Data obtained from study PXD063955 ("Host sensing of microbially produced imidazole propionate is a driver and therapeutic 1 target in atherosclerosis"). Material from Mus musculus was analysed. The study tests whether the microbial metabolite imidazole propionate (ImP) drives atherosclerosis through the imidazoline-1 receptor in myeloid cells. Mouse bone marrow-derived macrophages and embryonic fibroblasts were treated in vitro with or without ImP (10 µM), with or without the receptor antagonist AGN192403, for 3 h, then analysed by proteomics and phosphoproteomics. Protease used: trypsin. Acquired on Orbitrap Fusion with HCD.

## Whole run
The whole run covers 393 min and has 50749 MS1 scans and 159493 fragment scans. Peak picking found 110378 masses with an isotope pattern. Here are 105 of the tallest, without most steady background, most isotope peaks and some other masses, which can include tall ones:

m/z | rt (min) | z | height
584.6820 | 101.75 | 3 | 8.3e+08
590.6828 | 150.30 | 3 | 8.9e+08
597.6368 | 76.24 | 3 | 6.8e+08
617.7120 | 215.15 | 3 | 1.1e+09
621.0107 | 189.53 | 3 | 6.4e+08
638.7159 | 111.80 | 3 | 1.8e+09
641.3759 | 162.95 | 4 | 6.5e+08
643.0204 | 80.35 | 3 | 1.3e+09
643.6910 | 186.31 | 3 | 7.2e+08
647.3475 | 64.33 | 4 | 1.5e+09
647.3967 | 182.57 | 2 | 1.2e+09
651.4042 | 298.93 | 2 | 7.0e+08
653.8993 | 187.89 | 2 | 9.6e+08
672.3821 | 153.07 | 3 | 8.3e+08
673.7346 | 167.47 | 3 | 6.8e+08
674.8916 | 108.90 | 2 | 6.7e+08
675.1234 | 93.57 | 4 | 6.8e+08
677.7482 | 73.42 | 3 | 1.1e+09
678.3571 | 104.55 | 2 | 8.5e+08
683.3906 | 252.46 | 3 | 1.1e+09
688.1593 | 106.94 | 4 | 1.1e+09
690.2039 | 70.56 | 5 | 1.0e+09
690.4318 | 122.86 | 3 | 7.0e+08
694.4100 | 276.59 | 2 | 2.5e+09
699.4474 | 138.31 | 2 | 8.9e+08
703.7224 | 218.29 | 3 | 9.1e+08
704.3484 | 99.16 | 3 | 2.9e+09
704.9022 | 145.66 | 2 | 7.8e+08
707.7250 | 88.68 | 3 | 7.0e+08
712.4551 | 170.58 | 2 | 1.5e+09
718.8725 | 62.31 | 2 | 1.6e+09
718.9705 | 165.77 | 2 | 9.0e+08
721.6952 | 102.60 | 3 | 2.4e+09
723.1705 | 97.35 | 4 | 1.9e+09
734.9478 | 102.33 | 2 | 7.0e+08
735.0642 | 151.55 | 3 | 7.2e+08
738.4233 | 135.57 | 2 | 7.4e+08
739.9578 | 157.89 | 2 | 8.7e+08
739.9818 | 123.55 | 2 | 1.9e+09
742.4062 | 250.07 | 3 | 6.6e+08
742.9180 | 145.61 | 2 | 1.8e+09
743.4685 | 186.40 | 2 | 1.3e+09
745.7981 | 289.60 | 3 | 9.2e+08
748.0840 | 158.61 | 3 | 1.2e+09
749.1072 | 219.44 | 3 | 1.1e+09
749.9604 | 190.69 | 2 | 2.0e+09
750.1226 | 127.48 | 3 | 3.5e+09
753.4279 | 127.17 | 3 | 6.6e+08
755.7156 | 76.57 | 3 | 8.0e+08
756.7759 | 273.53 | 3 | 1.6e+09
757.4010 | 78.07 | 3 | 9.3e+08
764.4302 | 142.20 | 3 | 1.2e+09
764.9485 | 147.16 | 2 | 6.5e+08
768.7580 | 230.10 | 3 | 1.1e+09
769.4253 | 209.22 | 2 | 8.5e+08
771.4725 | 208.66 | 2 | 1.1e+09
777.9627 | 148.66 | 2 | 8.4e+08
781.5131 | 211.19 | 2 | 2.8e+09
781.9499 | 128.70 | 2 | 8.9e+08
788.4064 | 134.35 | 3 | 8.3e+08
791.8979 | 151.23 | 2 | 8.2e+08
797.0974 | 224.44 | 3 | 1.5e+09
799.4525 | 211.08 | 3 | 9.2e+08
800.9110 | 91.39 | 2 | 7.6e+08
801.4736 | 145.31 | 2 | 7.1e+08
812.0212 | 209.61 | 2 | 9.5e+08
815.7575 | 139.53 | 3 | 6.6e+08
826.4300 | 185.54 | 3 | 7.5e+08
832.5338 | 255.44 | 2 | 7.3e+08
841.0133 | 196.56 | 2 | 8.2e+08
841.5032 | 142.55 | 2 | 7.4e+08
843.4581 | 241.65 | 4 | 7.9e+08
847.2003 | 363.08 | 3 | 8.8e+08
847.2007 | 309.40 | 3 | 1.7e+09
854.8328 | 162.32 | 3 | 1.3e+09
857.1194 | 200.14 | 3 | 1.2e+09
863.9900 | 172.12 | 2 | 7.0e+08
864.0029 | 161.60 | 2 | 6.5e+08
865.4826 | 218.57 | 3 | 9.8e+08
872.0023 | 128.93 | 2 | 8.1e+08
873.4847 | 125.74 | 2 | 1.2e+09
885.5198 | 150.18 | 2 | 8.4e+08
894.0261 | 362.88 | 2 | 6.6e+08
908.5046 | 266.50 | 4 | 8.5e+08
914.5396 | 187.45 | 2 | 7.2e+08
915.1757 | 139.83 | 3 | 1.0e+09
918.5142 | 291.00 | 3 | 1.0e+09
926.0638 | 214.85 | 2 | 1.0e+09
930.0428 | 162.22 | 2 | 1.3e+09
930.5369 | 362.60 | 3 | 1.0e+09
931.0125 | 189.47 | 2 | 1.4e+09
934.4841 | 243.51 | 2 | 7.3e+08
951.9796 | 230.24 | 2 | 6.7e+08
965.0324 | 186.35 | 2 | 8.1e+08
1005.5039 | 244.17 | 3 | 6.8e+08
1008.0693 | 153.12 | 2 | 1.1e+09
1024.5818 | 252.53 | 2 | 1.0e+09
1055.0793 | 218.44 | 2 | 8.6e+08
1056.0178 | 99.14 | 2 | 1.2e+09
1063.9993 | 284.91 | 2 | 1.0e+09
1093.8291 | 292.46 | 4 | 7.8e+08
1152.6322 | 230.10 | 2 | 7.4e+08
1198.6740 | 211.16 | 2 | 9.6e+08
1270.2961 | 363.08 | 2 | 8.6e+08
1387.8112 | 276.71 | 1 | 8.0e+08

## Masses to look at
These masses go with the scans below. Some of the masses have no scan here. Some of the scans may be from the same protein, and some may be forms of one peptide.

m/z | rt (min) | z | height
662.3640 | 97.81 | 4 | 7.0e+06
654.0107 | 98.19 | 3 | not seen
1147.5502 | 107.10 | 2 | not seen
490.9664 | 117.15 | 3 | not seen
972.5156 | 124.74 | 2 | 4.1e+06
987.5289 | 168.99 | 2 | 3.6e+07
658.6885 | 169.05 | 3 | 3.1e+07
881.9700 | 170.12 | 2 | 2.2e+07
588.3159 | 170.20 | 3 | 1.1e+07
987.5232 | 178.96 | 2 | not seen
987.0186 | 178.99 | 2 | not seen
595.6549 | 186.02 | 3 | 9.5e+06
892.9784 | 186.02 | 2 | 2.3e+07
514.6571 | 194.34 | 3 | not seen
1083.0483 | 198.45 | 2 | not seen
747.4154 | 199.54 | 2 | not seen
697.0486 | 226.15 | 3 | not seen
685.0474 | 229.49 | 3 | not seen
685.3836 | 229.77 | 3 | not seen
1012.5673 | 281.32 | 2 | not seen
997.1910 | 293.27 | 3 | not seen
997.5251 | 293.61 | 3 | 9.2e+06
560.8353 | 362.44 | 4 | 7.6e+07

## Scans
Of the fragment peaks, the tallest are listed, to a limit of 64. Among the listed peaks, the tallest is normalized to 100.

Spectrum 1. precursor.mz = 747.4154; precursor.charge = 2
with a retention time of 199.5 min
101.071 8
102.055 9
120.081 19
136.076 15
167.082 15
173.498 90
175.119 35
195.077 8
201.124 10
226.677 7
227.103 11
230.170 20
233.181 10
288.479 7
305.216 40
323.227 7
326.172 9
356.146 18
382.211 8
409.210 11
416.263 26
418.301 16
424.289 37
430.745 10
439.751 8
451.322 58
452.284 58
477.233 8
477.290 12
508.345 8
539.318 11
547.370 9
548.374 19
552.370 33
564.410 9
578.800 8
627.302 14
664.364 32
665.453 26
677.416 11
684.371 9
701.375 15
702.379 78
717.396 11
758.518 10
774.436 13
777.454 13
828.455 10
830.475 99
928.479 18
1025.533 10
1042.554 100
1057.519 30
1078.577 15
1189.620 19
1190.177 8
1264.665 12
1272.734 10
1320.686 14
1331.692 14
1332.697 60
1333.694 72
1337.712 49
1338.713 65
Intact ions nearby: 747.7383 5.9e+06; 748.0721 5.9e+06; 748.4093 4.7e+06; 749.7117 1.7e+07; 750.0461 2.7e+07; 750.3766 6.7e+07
Annotation: 101.071 (immonium Q), 102.055 (immonium E), 120.081 (immonium F), 175.119 (y1), 305.216 (intact tag), 326.172 (PDL internal), 416.263 (y3), 424.289 (a1), 452.284 (b1), 627.302 (PDLTAE internal), 664.364 (b3), 717.396 (y6), 777.454 (b4), 830.475 (y7), 928.479 (y8-NH3), 1025.533 (y9-NH3), 1042.554 (y9), 1078.577 (b7)
Match: (tmtpro)-FPDLTAELQR (98%)
Source protein: DNA mismatch repair protein Msh6 (Msh6, P54276)

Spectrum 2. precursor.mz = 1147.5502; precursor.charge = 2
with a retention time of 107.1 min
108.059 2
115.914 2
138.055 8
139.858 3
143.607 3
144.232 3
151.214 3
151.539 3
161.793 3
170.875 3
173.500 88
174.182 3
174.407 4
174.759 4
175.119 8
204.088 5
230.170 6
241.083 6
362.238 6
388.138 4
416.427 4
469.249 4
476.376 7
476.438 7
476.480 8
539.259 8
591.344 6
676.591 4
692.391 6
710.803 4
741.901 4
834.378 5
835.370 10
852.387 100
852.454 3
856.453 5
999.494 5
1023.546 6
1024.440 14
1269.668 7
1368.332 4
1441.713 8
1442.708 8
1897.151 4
Annotation: 175.119 (y1), 362.238 (b1), 539.259 (y4), 591.344 (b3), 692.391 (b4), 834.378 (y7-H2O), 852.387 (y7), 1023.546 (b7-H2O), 1024.440 (y9), 1269.668 (b9), 1441.713 (b11), 1442.708 (b11 isotope)
Match: (tmtpro)-GTQTYSVLDGDPSENYSR selected as M+1 (90%)
Source protein: DNA mismatch repair protein Msh6 (Msh6, P54276)

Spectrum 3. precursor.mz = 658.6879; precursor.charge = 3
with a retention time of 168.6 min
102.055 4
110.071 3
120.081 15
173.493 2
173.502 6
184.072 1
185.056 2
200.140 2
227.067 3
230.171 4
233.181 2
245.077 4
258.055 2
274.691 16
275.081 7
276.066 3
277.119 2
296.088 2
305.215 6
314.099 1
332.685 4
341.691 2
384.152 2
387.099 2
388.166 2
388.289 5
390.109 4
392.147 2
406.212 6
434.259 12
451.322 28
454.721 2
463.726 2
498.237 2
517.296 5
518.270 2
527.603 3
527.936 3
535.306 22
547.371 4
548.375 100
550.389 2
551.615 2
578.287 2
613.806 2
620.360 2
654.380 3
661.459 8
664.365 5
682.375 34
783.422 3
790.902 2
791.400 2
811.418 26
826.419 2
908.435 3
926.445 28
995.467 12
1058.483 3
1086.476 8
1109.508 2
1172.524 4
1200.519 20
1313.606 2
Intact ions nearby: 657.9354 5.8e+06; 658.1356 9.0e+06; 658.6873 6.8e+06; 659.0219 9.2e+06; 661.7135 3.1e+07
Annotation: 102.055 (immonium E), 120.081 (immonium F), 227.067 (ED-H2O internal), 245.077 (ED internal), 274.691 (y2 2+), 275.081 (C(cam)N internal), 276.066 (DC(cam) internal), 277.119 (FE internal), 305.215 (intact tag), 388.166 (C(cam)NL internal), 390.109 (DC(cam)N internal), 392.147 (FED internal), 434.259 (b1), 451.322 (y1), 517.296 (b2-H2O), 535.306 (b2), 548.375 (y2), 654.380 (a3), 661.459 (y3), 664.365 (b3-H2O), 682.375 (b3), 783.422 (a4), 811.418 (b4), 908.435 (b5-H2O), 926.445 (b5), 1058.483 (a6), 1086.476 (b6), 1172.524 (a7), 1200.519 (b7), 1313.606 (b8)
Match: (tmtpro)-ETFEDC(cam)NLLPK(tmtpro) (99%)
Source protein: Asparagine synthetase [glutamine-hydrolyzing] (Asns, Q61024)

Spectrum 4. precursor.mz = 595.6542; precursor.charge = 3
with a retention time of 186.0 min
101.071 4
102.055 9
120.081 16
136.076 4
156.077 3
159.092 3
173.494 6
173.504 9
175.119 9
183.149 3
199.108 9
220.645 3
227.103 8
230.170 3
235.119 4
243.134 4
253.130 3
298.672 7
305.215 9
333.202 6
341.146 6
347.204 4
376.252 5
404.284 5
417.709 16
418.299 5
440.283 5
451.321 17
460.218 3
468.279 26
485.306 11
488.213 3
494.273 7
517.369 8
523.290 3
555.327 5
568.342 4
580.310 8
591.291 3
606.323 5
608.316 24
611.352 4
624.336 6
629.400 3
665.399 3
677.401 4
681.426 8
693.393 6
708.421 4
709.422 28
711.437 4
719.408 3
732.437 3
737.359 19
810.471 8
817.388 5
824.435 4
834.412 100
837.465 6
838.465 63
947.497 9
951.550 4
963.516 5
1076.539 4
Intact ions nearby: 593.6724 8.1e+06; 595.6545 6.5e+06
Annotation: 101.071 (immonium Q), 102.055 (immonium E), 120.081 (immonium F), 136.076 (immonium Y), 175.119 (y1), 199.108 (PE-CO internal), 227.103 (PE internal), 243.134 (LE internal), 305.215 (intact tag), 341.146 (PEN internal), 347.204 (y3), 417.709 (y7 2+), 440.283 (a1), 468.279 (b1), 488.213 (PENF internal), 494.273 (y4), 568.342 (a2), 591.291 (y5-NH3), 608.316 (y5), 681.426 (a3), 709.422 (b3), 737.359 (y6), 810.471 (a4), 817.388 (y7-NH3), 834.412 (y7), 838.465 (b4), 947.497 (y8), 951.550 (b5), 1076.539 (y9)
Match: (tmtpro)-YQLEIPENFATR (99%)
Source protein: DNA mismatch repair protein Msh6 (Msh6, P54276)

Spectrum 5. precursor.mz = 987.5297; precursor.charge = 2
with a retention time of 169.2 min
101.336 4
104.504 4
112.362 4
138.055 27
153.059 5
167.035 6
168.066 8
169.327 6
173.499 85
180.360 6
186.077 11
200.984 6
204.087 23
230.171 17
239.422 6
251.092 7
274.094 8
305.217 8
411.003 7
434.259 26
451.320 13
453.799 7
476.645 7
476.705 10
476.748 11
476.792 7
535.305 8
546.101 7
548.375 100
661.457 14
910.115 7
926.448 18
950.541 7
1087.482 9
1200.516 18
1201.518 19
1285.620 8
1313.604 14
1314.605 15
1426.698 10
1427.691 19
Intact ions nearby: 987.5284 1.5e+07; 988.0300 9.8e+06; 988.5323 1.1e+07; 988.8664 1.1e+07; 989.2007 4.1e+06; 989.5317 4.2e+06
The same neutral mass as scan 3, at another charge. The peaks in common include that scan's b1, b2, b5, b7, b8, y1, y2 and y3.
Annotation: 305.217 (intact tag), 434.259 (b1), 451.320 (y1), 535.305 (b2), 548.375 (y2), 661.457 (y3), 926.448 (b5), 1200.516 (b7), 1201.518 (b7 isotope), 1313.604 (b8), 1314.605 (b8 isotope), 1426.698 (b9)
Match: (tmtpro)-ETFEDC(cam)NLLPK(tmtpro) (99%)
Source protein: Asparagine synthetase [glutamine-hydrolyzing] (Asns, Q61024)

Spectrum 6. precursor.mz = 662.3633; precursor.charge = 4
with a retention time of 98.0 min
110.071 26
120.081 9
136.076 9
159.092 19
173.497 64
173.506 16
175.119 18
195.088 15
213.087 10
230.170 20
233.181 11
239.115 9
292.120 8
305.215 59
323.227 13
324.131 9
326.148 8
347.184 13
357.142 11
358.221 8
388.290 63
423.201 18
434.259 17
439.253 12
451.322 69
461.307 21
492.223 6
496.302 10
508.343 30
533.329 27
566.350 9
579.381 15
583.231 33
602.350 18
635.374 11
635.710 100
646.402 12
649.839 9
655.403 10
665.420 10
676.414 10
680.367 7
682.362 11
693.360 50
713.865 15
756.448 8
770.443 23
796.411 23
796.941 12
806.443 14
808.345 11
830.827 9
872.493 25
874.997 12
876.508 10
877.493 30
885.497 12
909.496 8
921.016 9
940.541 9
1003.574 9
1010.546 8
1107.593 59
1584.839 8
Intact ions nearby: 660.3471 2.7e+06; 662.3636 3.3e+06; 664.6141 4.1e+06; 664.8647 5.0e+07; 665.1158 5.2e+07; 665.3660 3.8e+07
Annotation: 110.071 (immonium H), 175.119 (y1), 305.215 (intact tag), 434.259 (b1), 496.302 (y4), 533.329 (b2), 682.362 (y6), 693.360 (b3), 770.443 (b8 2+), 796.411 (y7), 806.443 (b4), 876.508 (y13-H2O 2+), 877.493 (b5), 885.497 (y13 2+), 909.496 (y8), 921.016 (y14 2+), 1010.546 (y9), 1107.593 (y10)
Match: (tmtpro)-EVC(cam)LATEK(tmtpro)PTINGEAIHR (90%)
Source protein: DNA mismatch repair protein Msh6 (Msh6, P54276)

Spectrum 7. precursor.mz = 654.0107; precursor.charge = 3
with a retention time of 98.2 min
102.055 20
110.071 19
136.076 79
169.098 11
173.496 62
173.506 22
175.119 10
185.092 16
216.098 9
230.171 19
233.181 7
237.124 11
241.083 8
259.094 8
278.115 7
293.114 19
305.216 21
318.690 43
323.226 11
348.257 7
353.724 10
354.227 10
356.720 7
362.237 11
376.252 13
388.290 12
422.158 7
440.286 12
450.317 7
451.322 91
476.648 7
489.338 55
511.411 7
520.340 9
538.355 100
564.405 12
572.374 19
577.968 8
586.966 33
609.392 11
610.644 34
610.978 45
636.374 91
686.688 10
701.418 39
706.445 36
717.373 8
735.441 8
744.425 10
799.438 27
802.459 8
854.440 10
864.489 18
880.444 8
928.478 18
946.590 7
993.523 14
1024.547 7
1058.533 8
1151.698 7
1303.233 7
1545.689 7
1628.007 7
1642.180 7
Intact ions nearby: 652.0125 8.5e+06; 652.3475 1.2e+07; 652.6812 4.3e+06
Annotation: 102.055 (immonium E), 136.076 (immonium Y), 241.083 (EE-H2O internal), 259.094 (EE internal), 293.114 (YE internal), 305.216 (intact tag), 348.257 (a1), 376.252 (b1), 422.158 (YEE internal), 451.322 (y1), 489.338 (b2), 520.340 (y2-H2O), 538.355 (y2), 572.374 (b3-CH4SO), 636.374 (b3), 701.418 (y3), 735.441 (b4-CH4SO), 799.438 (b4), 802.459 (y4), 928.478 (b5), 993.523 (b6-CH4SO)
Match: (tmtpro)-AIM(ox)YEETTYSK(tmtpro) (99%)
Source protein: DNA mismatch repair protein Msh6 (Msh6, P54276)

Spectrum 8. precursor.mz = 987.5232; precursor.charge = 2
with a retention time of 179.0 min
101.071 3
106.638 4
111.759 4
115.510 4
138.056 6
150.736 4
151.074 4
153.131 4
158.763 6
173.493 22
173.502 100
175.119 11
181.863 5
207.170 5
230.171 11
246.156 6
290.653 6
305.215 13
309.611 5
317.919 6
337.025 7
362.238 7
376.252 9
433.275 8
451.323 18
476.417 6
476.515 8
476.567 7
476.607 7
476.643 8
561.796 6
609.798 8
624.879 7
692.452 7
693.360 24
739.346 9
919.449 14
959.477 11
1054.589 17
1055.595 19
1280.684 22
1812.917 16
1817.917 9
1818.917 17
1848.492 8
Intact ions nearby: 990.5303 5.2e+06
Annotation: 101.071 (immonium Q), 175.119 (y1), 246.156 (y2), 305.215 (intact tag), 362.238 (b1), 433.275 (b2), 693.360 (b4), 919.449 (b6), 1054.589 (y9), 1055.595 (y9 isotope), 1280.684 (y11)
Match: (tmtpro)-GAMEPEPEVLLQEAR selected as M+1 (90%)
Source protein: Cytokine receptor-like factor 3 (Crlf3, Q9Z2L7)

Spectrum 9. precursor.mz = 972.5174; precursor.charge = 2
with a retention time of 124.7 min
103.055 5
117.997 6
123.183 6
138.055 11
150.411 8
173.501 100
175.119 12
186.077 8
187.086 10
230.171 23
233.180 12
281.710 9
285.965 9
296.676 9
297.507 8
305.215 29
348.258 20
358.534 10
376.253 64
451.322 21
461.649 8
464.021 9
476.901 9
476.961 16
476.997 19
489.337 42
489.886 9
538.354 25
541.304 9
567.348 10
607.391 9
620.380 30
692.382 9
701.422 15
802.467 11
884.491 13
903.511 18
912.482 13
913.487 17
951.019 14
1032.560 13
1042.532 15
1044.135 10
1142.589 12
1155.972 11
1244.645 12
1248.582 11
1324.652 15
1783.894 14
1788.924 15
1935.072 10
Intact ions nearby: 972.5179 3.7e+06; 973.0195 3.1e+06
Against scan 7, this peptide measures about 15.99 Da lighter. Recurring here: that scan's b1, b2, y1, y2, y3 and y4. Moved by the same mass: that scan's b3 to 620.380, b5 to 912.482.
Annotation: 305.215 (intact tag), 348.258 (a1), 376.253 (b1), 451.322 (y1), 489.337 (b2), 538.354 (y2), 620.380 (b3), 701.422 (y3), 802.467 (y4), 884.491 (a5), 903.511 (y5), 912.482 (b5), 1032.560 (y6), 1142.589 (b7), 1324.652 (y8)
Match: (tmtpro)-AIMYEETTYSK(tmtpro) (99%)
Source protein: DNA mismatch repair protein Msh6 (Msh6, P54276)

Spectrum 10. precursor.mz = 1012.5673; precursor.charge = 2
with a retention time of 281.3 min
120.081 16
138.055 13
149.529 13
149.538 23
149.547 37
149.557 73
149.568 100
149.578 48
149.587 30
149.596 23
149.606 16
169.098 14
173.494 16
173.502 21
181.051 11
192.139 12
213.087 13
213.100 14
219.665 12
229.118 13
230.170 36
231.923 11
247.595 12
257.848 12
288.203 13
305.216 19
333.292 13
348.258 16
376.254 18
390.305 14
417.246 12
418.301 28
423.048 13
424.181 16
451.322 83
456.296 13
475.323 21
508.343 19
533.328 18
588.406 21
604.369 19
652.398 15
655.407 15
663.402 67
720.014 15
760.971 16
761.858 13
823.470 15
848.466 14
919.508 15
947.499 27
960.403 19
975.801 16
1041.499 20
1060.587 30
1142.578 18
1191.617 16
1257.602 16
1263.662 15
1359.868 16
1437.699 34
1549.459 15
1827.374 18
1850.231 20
Annotation: 305.216 (intact tag), 390.305 (a1), 418.301 (b1), 451.322 (y1), 533.328 (b2), 604.369 (b3), 663.402 (y3), 919.508 (a6), 947.499 (b6), 1060.587 (b7), 1191.617 (b8)
Match: (tmtpro)-LDAVEDLMAVPDK(tmtpro) (99%)
Source protein: DNA mismatch repair protein Msh6 (Msh6, P54276)

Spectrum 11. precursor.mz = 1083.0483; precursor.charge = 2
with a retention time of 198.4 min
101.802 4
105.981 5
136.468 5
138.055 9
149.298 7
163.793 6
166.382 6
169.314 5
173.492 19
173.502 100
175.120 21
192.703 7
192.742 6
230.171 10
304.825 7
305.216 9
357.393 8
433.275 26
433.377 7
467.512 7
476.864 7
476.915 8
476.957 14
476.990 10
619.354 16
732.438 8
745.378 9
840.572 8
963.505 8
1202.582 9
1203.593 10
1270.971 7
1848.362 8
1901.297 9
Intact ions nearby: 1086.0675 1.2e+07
Annotation: 175.120 (y1), 305.216 (intact tag), 433.275 (b1), 619.354 (b2), 732.438 (b3), 745.378 (y7), 963.505 (b5), 1202.582 (y11), 1203.593 (y11 isotope)
Match: (tmtpro)-QWLC(cam)APLC(cam)SPSAISDR (90%)
Source protein: DNA mismatch repair protein Msh6 (Msh6, P54276)

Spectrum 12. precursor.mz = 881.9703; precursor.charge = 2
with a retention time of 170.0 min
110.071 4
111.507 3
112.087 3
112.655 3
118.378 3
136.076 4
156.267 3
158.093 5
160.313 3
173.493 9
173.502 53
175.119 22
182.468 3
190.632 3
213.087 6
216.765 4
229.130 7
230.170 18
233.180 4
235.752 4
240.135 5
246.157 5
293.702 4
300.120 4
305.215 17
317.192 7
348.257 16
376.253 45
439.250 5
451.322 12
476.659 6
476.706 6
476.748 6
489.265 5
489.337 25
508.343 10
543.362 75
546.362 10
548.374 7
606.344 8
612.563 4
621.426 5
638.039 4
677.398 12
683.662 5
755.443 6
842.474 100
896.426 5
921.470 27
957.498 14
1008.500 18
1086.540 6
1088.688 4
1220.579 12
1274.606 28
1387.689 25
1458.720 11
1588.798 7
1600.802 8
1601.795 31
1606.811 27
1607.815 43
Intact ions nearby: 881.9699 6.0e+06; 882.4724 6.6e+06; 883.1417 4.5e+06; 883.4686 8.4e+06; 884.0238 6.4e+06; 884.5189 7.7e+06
Annotation: 112.087 (immonium R-NH3), 158.093 (y1-NH3), 175.119 (y1), 213.087 (PD internal), 229.130 (y2-NH3), 246.157 (y2), 300.120 (DSP internal), 305.215 (intact tag), 317.192 (y3), 348.257 (a1), 376.253 (b1), 489.337 (b2), 543.362 (y5), 546.362 (b3), 677.398 (b4), 755.443 (y7), 842.474 (y8), 921.470 (b6), 957.498 (y9), 1008.500 (b7), 1086.540 (y10), 1220.579 (b9), 1274.606 (y12), 1387.689 (y13)
Match: (tmtpro)-AIGMEDSPDLLAAR (99%)
Source protein: Asparagine synthetase [glutamine-hydrolyzing] (Asns, Q61024)

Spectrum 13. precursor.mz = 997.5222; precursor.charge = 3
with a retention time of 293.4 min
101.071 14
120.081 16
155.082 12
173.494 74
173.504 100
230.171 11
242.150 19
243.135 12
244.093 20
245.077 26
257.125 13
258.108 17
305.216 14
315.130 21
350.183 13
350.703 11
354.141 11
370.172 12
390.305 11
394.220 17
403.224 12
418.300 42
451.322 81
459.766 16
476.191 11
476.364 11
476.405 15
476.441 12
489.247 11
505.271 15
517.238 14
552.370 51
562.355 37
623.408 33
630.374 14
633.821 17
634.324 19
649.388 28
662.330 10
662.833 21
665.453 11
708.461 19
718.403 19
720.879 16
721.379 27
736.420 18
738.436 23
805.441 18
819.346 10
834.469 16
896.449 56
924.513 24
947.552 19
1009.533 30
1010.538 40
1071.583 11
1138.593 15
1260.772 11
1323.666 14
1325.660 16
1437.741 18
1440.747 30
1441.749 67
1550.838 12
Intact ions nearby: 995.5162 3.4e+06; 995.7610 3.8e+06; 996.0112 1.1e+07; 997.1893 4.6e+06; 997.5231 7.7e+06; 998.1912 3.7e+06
Annotation: 101.071 (immonium Q), 120.081 (immonium F), 305.216 (intact tag), 315.130 (QEG internal), 370.172 (PGSQ internal), 451.322 (y1), 552.370 (y2), 562.355 (b3), 623.408 (y3), 649.388 (b4), 718.403 (b5-H2O), 720.879 (y10 2+), 721.379 (y10 2+ isotope), 736.420 (b5), 738.436 (y4), 896.449 (b6), 924.513 (y5), 1009.533 (b7), 1010.538 (b7 isotope), 1071.583 (y6), 1323.666 (b10), 1440.747 (y10), 1441.749 (y10 isotope)
Match: (tmtpro)-GSLSSC(cam)LQEGLIPGSQFWDATK(tmtpro) selected as M+1 (75%); else (tmtpro)-GSLSSC(cam)LQ(deam)EGLIPGSQFWDATK(tmtpro) (10%)
The extra dalton could be deamidation or an isotope peak.
Source protein: DNA mismatch repair protein Msh6 (Msh6, P54276)

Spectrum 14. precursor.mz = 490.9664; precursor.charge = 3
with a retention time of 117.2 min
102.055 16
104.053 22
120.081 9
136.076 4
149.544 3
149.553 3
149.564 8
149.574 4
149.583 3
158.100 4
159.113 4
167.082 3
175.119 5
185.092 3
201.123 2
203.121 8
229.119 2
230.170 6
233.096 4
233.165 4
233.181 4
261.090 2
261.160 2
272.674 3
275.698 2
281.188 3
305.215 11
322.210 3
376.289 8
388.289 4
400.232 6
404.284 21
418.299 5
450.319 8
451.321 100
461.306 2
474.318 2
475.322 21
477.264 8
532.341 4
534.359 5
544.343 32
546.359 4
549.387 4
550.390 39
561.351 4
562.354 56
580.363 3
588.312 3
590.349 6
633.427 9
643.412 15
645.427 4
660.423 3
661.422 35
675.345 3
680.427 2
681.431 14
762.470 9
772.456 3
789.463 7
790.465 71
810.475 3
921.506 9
Annotation: 102.055 (immonium E), 104.053 (immonium M), 201.123 (VE-CO internal), 229.119 (VE internal), 233.096 (EM-CO internal), 261.090 (EM internal), 275.698 (y2 2+), 305.215 (intact tag), 376.289 (a1), 404.284 (b1), 451.321 (y1), 475.322 (b2), 534.359 (a3), 544.343 (b3-H2O), 550.390 (y2), 562.354 (b3), 633.427 (a4), 643.412 (b4-H2O), 661.422 (b4), 681.431 (y3), 762.470 (a5), 772.456 (b5-H2O), 790.465 (b5), 810.475 (y4), 921.506 (b6)
Match: (tmtpro)-VASVEMVK(tmtpro) (99%)
Source protein: Asparagine synthetase [glutamine-hydrolyzing] (Asns, Q61024)

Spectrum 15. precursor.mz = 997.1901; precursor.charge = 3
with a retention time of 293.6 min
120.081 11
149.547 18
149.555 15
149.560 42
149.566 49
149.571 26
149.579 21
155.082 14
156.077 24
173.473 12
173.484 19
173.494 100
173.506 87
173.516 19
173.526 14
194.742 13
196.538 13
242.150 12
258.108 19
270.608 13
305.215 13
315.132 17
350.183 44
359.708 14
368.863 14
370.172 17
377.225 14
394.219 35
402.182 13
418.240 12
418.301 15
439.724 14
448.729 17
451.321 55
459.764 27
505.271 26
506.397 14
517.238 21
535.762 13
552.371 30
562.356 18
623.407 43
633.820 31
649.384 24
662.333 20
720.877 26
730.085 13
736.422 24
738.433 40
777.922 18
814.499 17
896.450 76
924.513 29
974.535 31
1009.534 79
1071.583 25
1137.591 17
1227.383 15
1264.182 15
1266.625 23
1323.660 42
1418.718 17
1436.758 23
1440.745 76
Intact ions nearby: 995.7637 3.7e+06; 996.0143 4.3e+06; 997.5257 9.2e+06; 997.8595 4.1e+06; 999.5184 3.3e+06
Annotation: 120.081 (immonium F), 305.215 (intact tag), 315.132 (QEG internal), 370.172 (PGSQ internal), 402.182 (C(cam)LQ internal), 451.321 (y1), 552.371 (y2), 562.356 (b3), 623.407 (y3), 649.384 (b4), 720.877 (y10 2+), 736.422 (b5), 738.433 (y4), 896.450 (b6), 924.513 (y5), 1009.534 (b7), 1071.583 (y6), 1137.591 (b8), 1266.625 (b9), 1323.660 (b10), 1418.718 (b11-H2O), 1440.745 (y10)
Match: (tmtpro)-GSLSSC(cam)LQEGLIPGSQFWDATK(tmtpro) (99%)
Source protein: DNA mismatch repair protein Msh6 (Msh6, P54276)

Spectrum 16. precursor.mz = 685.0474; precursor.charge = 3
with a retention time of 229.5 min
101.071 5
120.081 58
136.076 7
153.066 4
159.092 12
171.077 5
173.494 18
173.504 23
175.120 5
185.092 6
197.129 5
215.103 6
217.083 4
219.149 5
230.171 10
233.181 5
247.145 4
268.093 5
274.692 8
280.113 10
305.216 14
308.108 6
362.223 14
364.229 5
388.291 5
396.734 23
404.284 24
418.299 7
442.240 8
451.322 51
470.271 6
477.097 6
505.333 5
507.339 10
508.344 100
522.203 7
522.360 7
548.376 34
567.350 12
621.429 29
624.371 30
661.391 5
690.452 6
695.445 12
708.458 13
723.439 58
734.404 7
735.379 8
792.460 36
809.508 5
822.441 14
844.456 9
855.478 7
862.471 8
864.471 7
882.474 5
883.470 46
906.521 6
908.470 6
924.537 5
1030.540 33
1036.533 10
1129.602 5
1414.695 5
Annotation: 120.081 (immonium F), 136.076 (immonium Y), 215.103 (VD internal), 217.083 (DT internal), 219.149 (FV-CO internal), 247.145 (FV internal), 280.113 (C(cam)F-CO internal), 305.216 (intact tag), 308.108 (C(cam)F internal), 404.284 (b1), 451.322 (y1), 508.344 (y2), 522.203 (C(cam)FVD internal), 567.350 (b2), 621.429 (y3), 624.371 (b3), 690.452 (y4-H2O), 695.445 (a4), 708.458 (y4), 723.439 (b4), 809.508 (y5), 855.478 (a5), 883.470 (b5), 906.521 (y6-H2O), 924.537 (y6), 1030.540 (b6), 1129.602 (b7), 1414.695 (b10-H2O)
Match: (tmtpro)-VYGVC(cam)FVDTSLGK(tmtpro) (99%)
Source protein: DNA mismatch repair protein Msh6 (Msh6, P54276)

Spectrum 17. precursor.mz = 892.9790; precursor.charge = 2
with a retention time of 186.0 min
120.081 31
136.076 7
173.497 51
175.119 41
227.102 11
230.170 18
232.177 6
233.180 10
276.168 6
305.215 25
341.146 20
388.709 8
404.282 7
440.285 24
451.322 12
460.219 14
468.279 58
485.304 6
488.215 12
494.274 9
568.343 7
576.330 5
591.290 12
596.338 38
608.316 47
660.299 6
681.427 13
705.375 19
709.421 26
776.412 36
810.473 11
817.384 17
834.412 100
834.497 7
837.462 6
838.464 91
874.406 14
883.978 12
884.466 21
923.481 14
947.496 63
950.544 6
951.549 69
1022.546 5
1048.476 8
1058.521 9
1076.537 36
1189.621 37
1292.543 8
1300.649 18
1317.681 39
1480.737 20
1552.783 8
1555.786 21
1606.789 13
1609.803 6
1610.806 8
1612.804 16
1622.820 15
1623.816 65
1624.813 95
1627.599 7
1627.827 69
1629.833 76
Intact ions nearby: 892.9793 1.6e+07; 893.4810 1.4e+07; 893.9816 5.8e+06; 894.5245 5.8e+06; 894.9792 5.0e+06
The same neutral mass as scan 4, in a different charge state and at about the same time. Recurring here: that scan's b4, b5, y1, y4, y5, y7, y8 and y9.
Annotation: 120.081 (immonium F), 136.076 (immonium Y), 175.119 (y1), 227.102 (PE internal), 276.168 (y2), 305.215 (intact tag), 341.146 (PEN internal), 440.285 (a1), 468.279 (b1), 488.215 (PENF internal), 494.274 (y4), 568.343 (a2), 591.290 (y5-NH3), 596.338 (b2), 608.316 (y5), 660.299 (PENFAT internal), 681.427 (a3), 709.421 (b3), 810.473 (a4), 817.384 (y7-NH3), 834.412 (y7), 838.464 (b4), 883.978 (precursor-H2O 2+), 884.466 (precursor-NH3 2+), 947.496 (y8), 951.549 (b5), 1058.521 (y9-H2O), 1076.537 (y9), 1189.621 (y10), 1300.649 (y11-NH3), 1317.681 (y11)
Match: (tmtpro)-YQLEIPENFATR (99%)
Source protein: DNA mismatch repair protein Msh6 (Msh6, P54276)

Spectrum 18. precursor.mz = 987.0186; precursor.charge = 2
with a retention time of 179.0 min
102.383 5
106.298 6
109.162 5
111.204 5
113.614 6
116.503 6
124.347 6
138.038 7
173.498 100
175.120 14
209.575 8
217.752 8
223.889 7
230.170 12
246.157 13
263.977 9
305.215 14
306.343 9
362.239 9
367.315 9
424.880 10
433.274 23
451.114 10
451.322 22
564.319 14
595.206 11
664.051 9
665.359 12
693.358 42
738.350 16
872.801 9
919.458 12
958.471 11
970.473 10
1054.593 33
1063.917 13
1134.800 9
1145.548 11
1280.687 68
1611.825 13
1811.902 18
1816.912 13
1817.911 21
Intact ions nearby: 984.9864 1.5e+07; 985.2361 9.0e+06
Annotation: 175.120 (y1), 246.157 (y2), 305.215 (intact tag), 362.239 (b1), 433.274 (b2), 564.319 (b3), 693.358 (b4), 919.458 (b6), 1054.593 (y9), 1145.548 (b8), 1280.687 (y11), 1611.825 (y14)
Match: (tmtpro)-GAMEPEPEVLLQEAR (99%)
Source protein: Cytokine receptor-like factor 3 (Crlf3, Q9Z2L7)

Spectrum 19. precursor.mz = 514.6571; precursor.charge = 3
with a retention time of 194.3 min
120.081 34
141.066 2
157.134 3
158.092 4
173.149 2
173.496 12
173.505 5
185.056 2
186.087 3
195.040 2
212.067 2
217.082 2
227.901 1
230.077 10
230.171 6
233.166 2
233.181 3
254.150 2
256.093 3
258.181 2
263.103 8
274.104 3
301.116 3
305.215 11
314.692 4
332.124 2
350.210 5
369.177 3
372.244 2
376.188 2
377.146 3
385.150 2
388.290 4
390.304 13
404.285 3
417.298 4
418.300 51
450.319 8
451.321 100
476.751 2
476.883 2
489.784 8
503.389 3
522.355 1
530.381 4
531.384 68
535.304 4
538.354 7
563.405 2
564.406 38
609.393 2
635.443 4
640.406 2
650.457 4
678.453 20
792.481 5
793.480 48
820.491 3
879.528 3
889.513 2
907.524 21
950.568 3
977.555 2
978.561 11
Annotation: 120.081 (immonium F), 158.092 (NA-CO internal), 186.087 (NA internal), 230.077 (DN internal), 263.103 (FD internal), 301.116 (DNA internal), 305.215 (intact tag), 376.188 (LFD internal), 377.146 (FDN internal), 390.304 (a1), 418.300 (b1), 451.321 (y1), 503.389 (a2), 531.384 (b2), 564.406 (y2), 635.443 (y3), 650.457 (a3), 678.453 (b3), 793.480 (b4), 879.528 (a5), 889.513 (b5-H2O), 907.524 (b5), 950.568 (a6), 978.561 (b6)
Match: (tmtpro)-ILFDNAIK(tmtpro) (99%)
Source protein: Asparagine synthetase [glutamine-hydrolyzing] (Asns, Q61024)

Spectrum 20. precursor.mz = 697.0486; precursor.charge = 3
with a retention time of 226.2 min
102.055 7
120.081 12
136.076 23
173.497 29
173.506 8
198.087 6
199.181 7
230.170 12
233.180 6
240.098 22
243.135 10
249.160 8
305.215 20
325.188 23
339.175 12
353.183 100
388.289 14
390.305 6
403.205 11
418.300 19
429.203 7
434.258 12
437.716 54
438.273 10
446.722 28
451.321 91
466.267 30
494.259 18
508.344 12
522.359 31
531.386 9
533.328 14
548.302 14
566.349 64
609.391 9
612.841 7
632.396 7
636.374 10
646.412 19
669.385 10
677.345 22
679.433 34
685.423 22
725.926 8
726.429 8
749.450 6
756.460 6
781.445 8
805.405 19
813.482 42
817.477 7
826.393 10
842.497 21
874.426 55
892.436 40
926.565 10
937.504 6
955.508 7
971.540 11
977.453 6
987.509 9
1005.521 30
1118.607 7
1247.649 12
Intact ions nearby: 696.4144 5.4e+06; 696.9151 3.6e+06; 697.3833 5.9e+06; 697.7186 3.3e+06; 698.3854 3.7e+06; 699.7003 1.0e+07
Annotation: 102.055 (immonium E), 136.076 (immonium Y), 305.215 (intact tag), 434.258 (b1), 451.321 (y1), 548.302 (b2), 566.349 (y2), 677.345 (b3), 679.433 (y3), 805.405 (b4), 842.497 (y4), 874.426 (b5-H2O), 892.436 (b5), 971.540 (y5), 987.509 (b6-H2O), 1005.521 (b6), 1118.607 (b7), 1247.649 (b8)
Match: (tmtpro)-ENEQSLLEYLDK(tmtpro) (99%)
Source protein: DNA mismatch repair protein Msh6 (Msh6, P54276)

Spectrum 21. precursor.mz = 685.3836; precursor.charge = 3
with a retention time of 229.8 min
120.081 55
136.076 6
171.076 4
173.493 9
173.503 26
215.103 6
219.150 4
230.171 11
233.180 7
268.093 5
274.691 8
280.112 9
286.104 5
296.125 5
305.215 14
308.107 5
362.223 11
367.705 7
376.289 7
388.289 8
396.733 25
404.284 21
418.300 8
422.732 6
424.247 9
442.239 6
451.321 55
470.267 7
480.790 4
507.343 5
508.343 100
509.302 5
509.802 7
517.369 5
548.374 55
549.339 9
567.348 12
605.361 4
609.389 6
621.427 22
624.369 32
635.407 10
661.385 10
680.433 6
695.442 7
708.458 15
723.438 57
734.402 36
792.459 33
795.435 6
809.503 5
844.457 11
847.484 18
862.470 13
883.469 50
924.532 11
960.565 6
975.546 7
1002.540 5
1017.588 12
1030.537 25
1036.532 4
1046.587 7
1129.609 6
Annotation: 120.081 (immonium F), 136.076 (immonium Y), 215.103 (VD internal), 280.112 (C(cam)F-CO internal), 305.215 (intact tag), 308.107 (C(cam)F internal), 376.289 (a1), 404.284 (b1), 451.321 (y1), 508.343 (y2), 549.339 (b2-H2O), 567.348 (b2), 621.427 (y3), 624.369 (b3), 695.442 (a4), 708.458 (y4), 723.438 (b4), 809.503 (y5), 883.469 (b5), 924.532 (y6), 1002.540 (a6), 1030.537 (b6), 1129.609 (b7)
Match: (tmtpro)-VYGVC(cam)FVDTSLGK(tmtpro) selected as M+1 (99%)
Source protein: DNA mismatch repair protein Msh6 (Msh6, P54276)

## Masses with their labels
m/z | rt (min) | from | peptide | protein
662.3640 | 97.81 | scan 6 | (tmtpro)-EVC(cam)LATEK(tmtpro)PTINGEAIHR | Msh6
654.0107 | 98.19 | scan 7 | (tmtpro)-AIM(ox)YEETTYSK(tmtpro) | Msh6
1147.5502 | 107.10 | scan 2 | (tmtpro)-GTQTYSVLDGDPSENYSR selected as M+1 | Msh6
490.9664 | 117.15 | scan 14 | (tmtpro)-VASVEMVK(tmtpro) | Asns
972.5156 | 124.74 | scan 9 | (tmtpro)-AIMYEETTYSK(tmtpro) | Msh6
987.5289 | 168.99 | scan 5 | (tmtpro)-ETFEDC(cam)NLLPK(tmtpro) | Asns
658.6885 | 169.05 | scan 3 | (tmtpro)-ETFEDC(cam)NLLPK(tmtpro) | Asns
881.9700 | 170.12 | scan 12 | (tmtpro)-AIGMEDSPDLLAAR | Asns
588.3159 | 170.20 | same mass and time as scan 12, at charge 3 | (tmtpro)-AIGMEDSPDLLAAR | Asns
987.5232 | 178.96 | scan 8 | (tmtpro)-GAMEPEPEVLLQEAR selected as M+1 | Crlf3
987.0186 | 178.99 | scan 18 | (tmtpro)-GAMEPEPEVLLQEAR | Crlf3
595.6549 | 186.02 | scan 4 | (tmtpro)-YQLEIPENFATR | Msh6
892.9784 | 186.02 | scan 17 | (tmtpro)-YQLEIPENFATR | Msh6
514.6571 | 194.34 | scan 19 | (tmtpro)-ILFDNAIK(tmtpro) | Asns
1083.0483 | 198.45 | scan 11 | (tmtpro)-QWLC(cam)APLC(cam)SPSAISDR | Msh6
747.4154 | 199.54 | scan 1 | (tmtpro)-FPDLTAELQR | Msh6
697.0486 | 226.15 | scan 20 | (tmtpro)-ENEQSLLEYLDK(tmtpro) | Msh6
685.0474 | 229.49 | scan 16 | (tmtpro)-VYGVC(cam)FVDTSLGK(tmtpro) | Msh6
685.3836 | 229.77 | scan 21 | (tmtpro)-VYGVC(cam)FVDTSLGK(tmtpro) selected as M+1 | Msh6
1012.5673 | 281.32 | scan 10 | (tmtpro)-LDAVEDLMAVPDK(tmtpro) | Msh6
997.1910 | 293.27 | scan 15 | (tmtpro)-GSLSSC(cam)LQEGLIPGSQFWDATK(tmtpro) | Msh6
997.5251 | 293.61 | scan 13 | (tmtpro)-GSLSSC(cam)LQEGLIPGSQFWDATK(tmtpro) selected as M+1 (uncertain) | Msh6
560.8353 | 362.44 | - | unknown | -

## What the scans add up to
- Scans 1, 2, 4, 6, 7, 9, 10, 11, 13, 15, 16, 17, 20 and 21: 10 peptides of DNA mismatch repair protein Msh6 (Msh6, P54276). These scans cover residues 519-536, 554-566, 610-631, 773-801, 839-849, 899-908, 943-954, 974-985 and 1333-1350 of its 1358 residues.
- Scans 3, 5, 12, 14 and 19: 4 peptides of Asparagine synthetase [glutamine-hydrolyzing] (Asns, Q61024). These scans cover residues 196-203, 237-244, 287-300 and 450-460 of its 561 residues.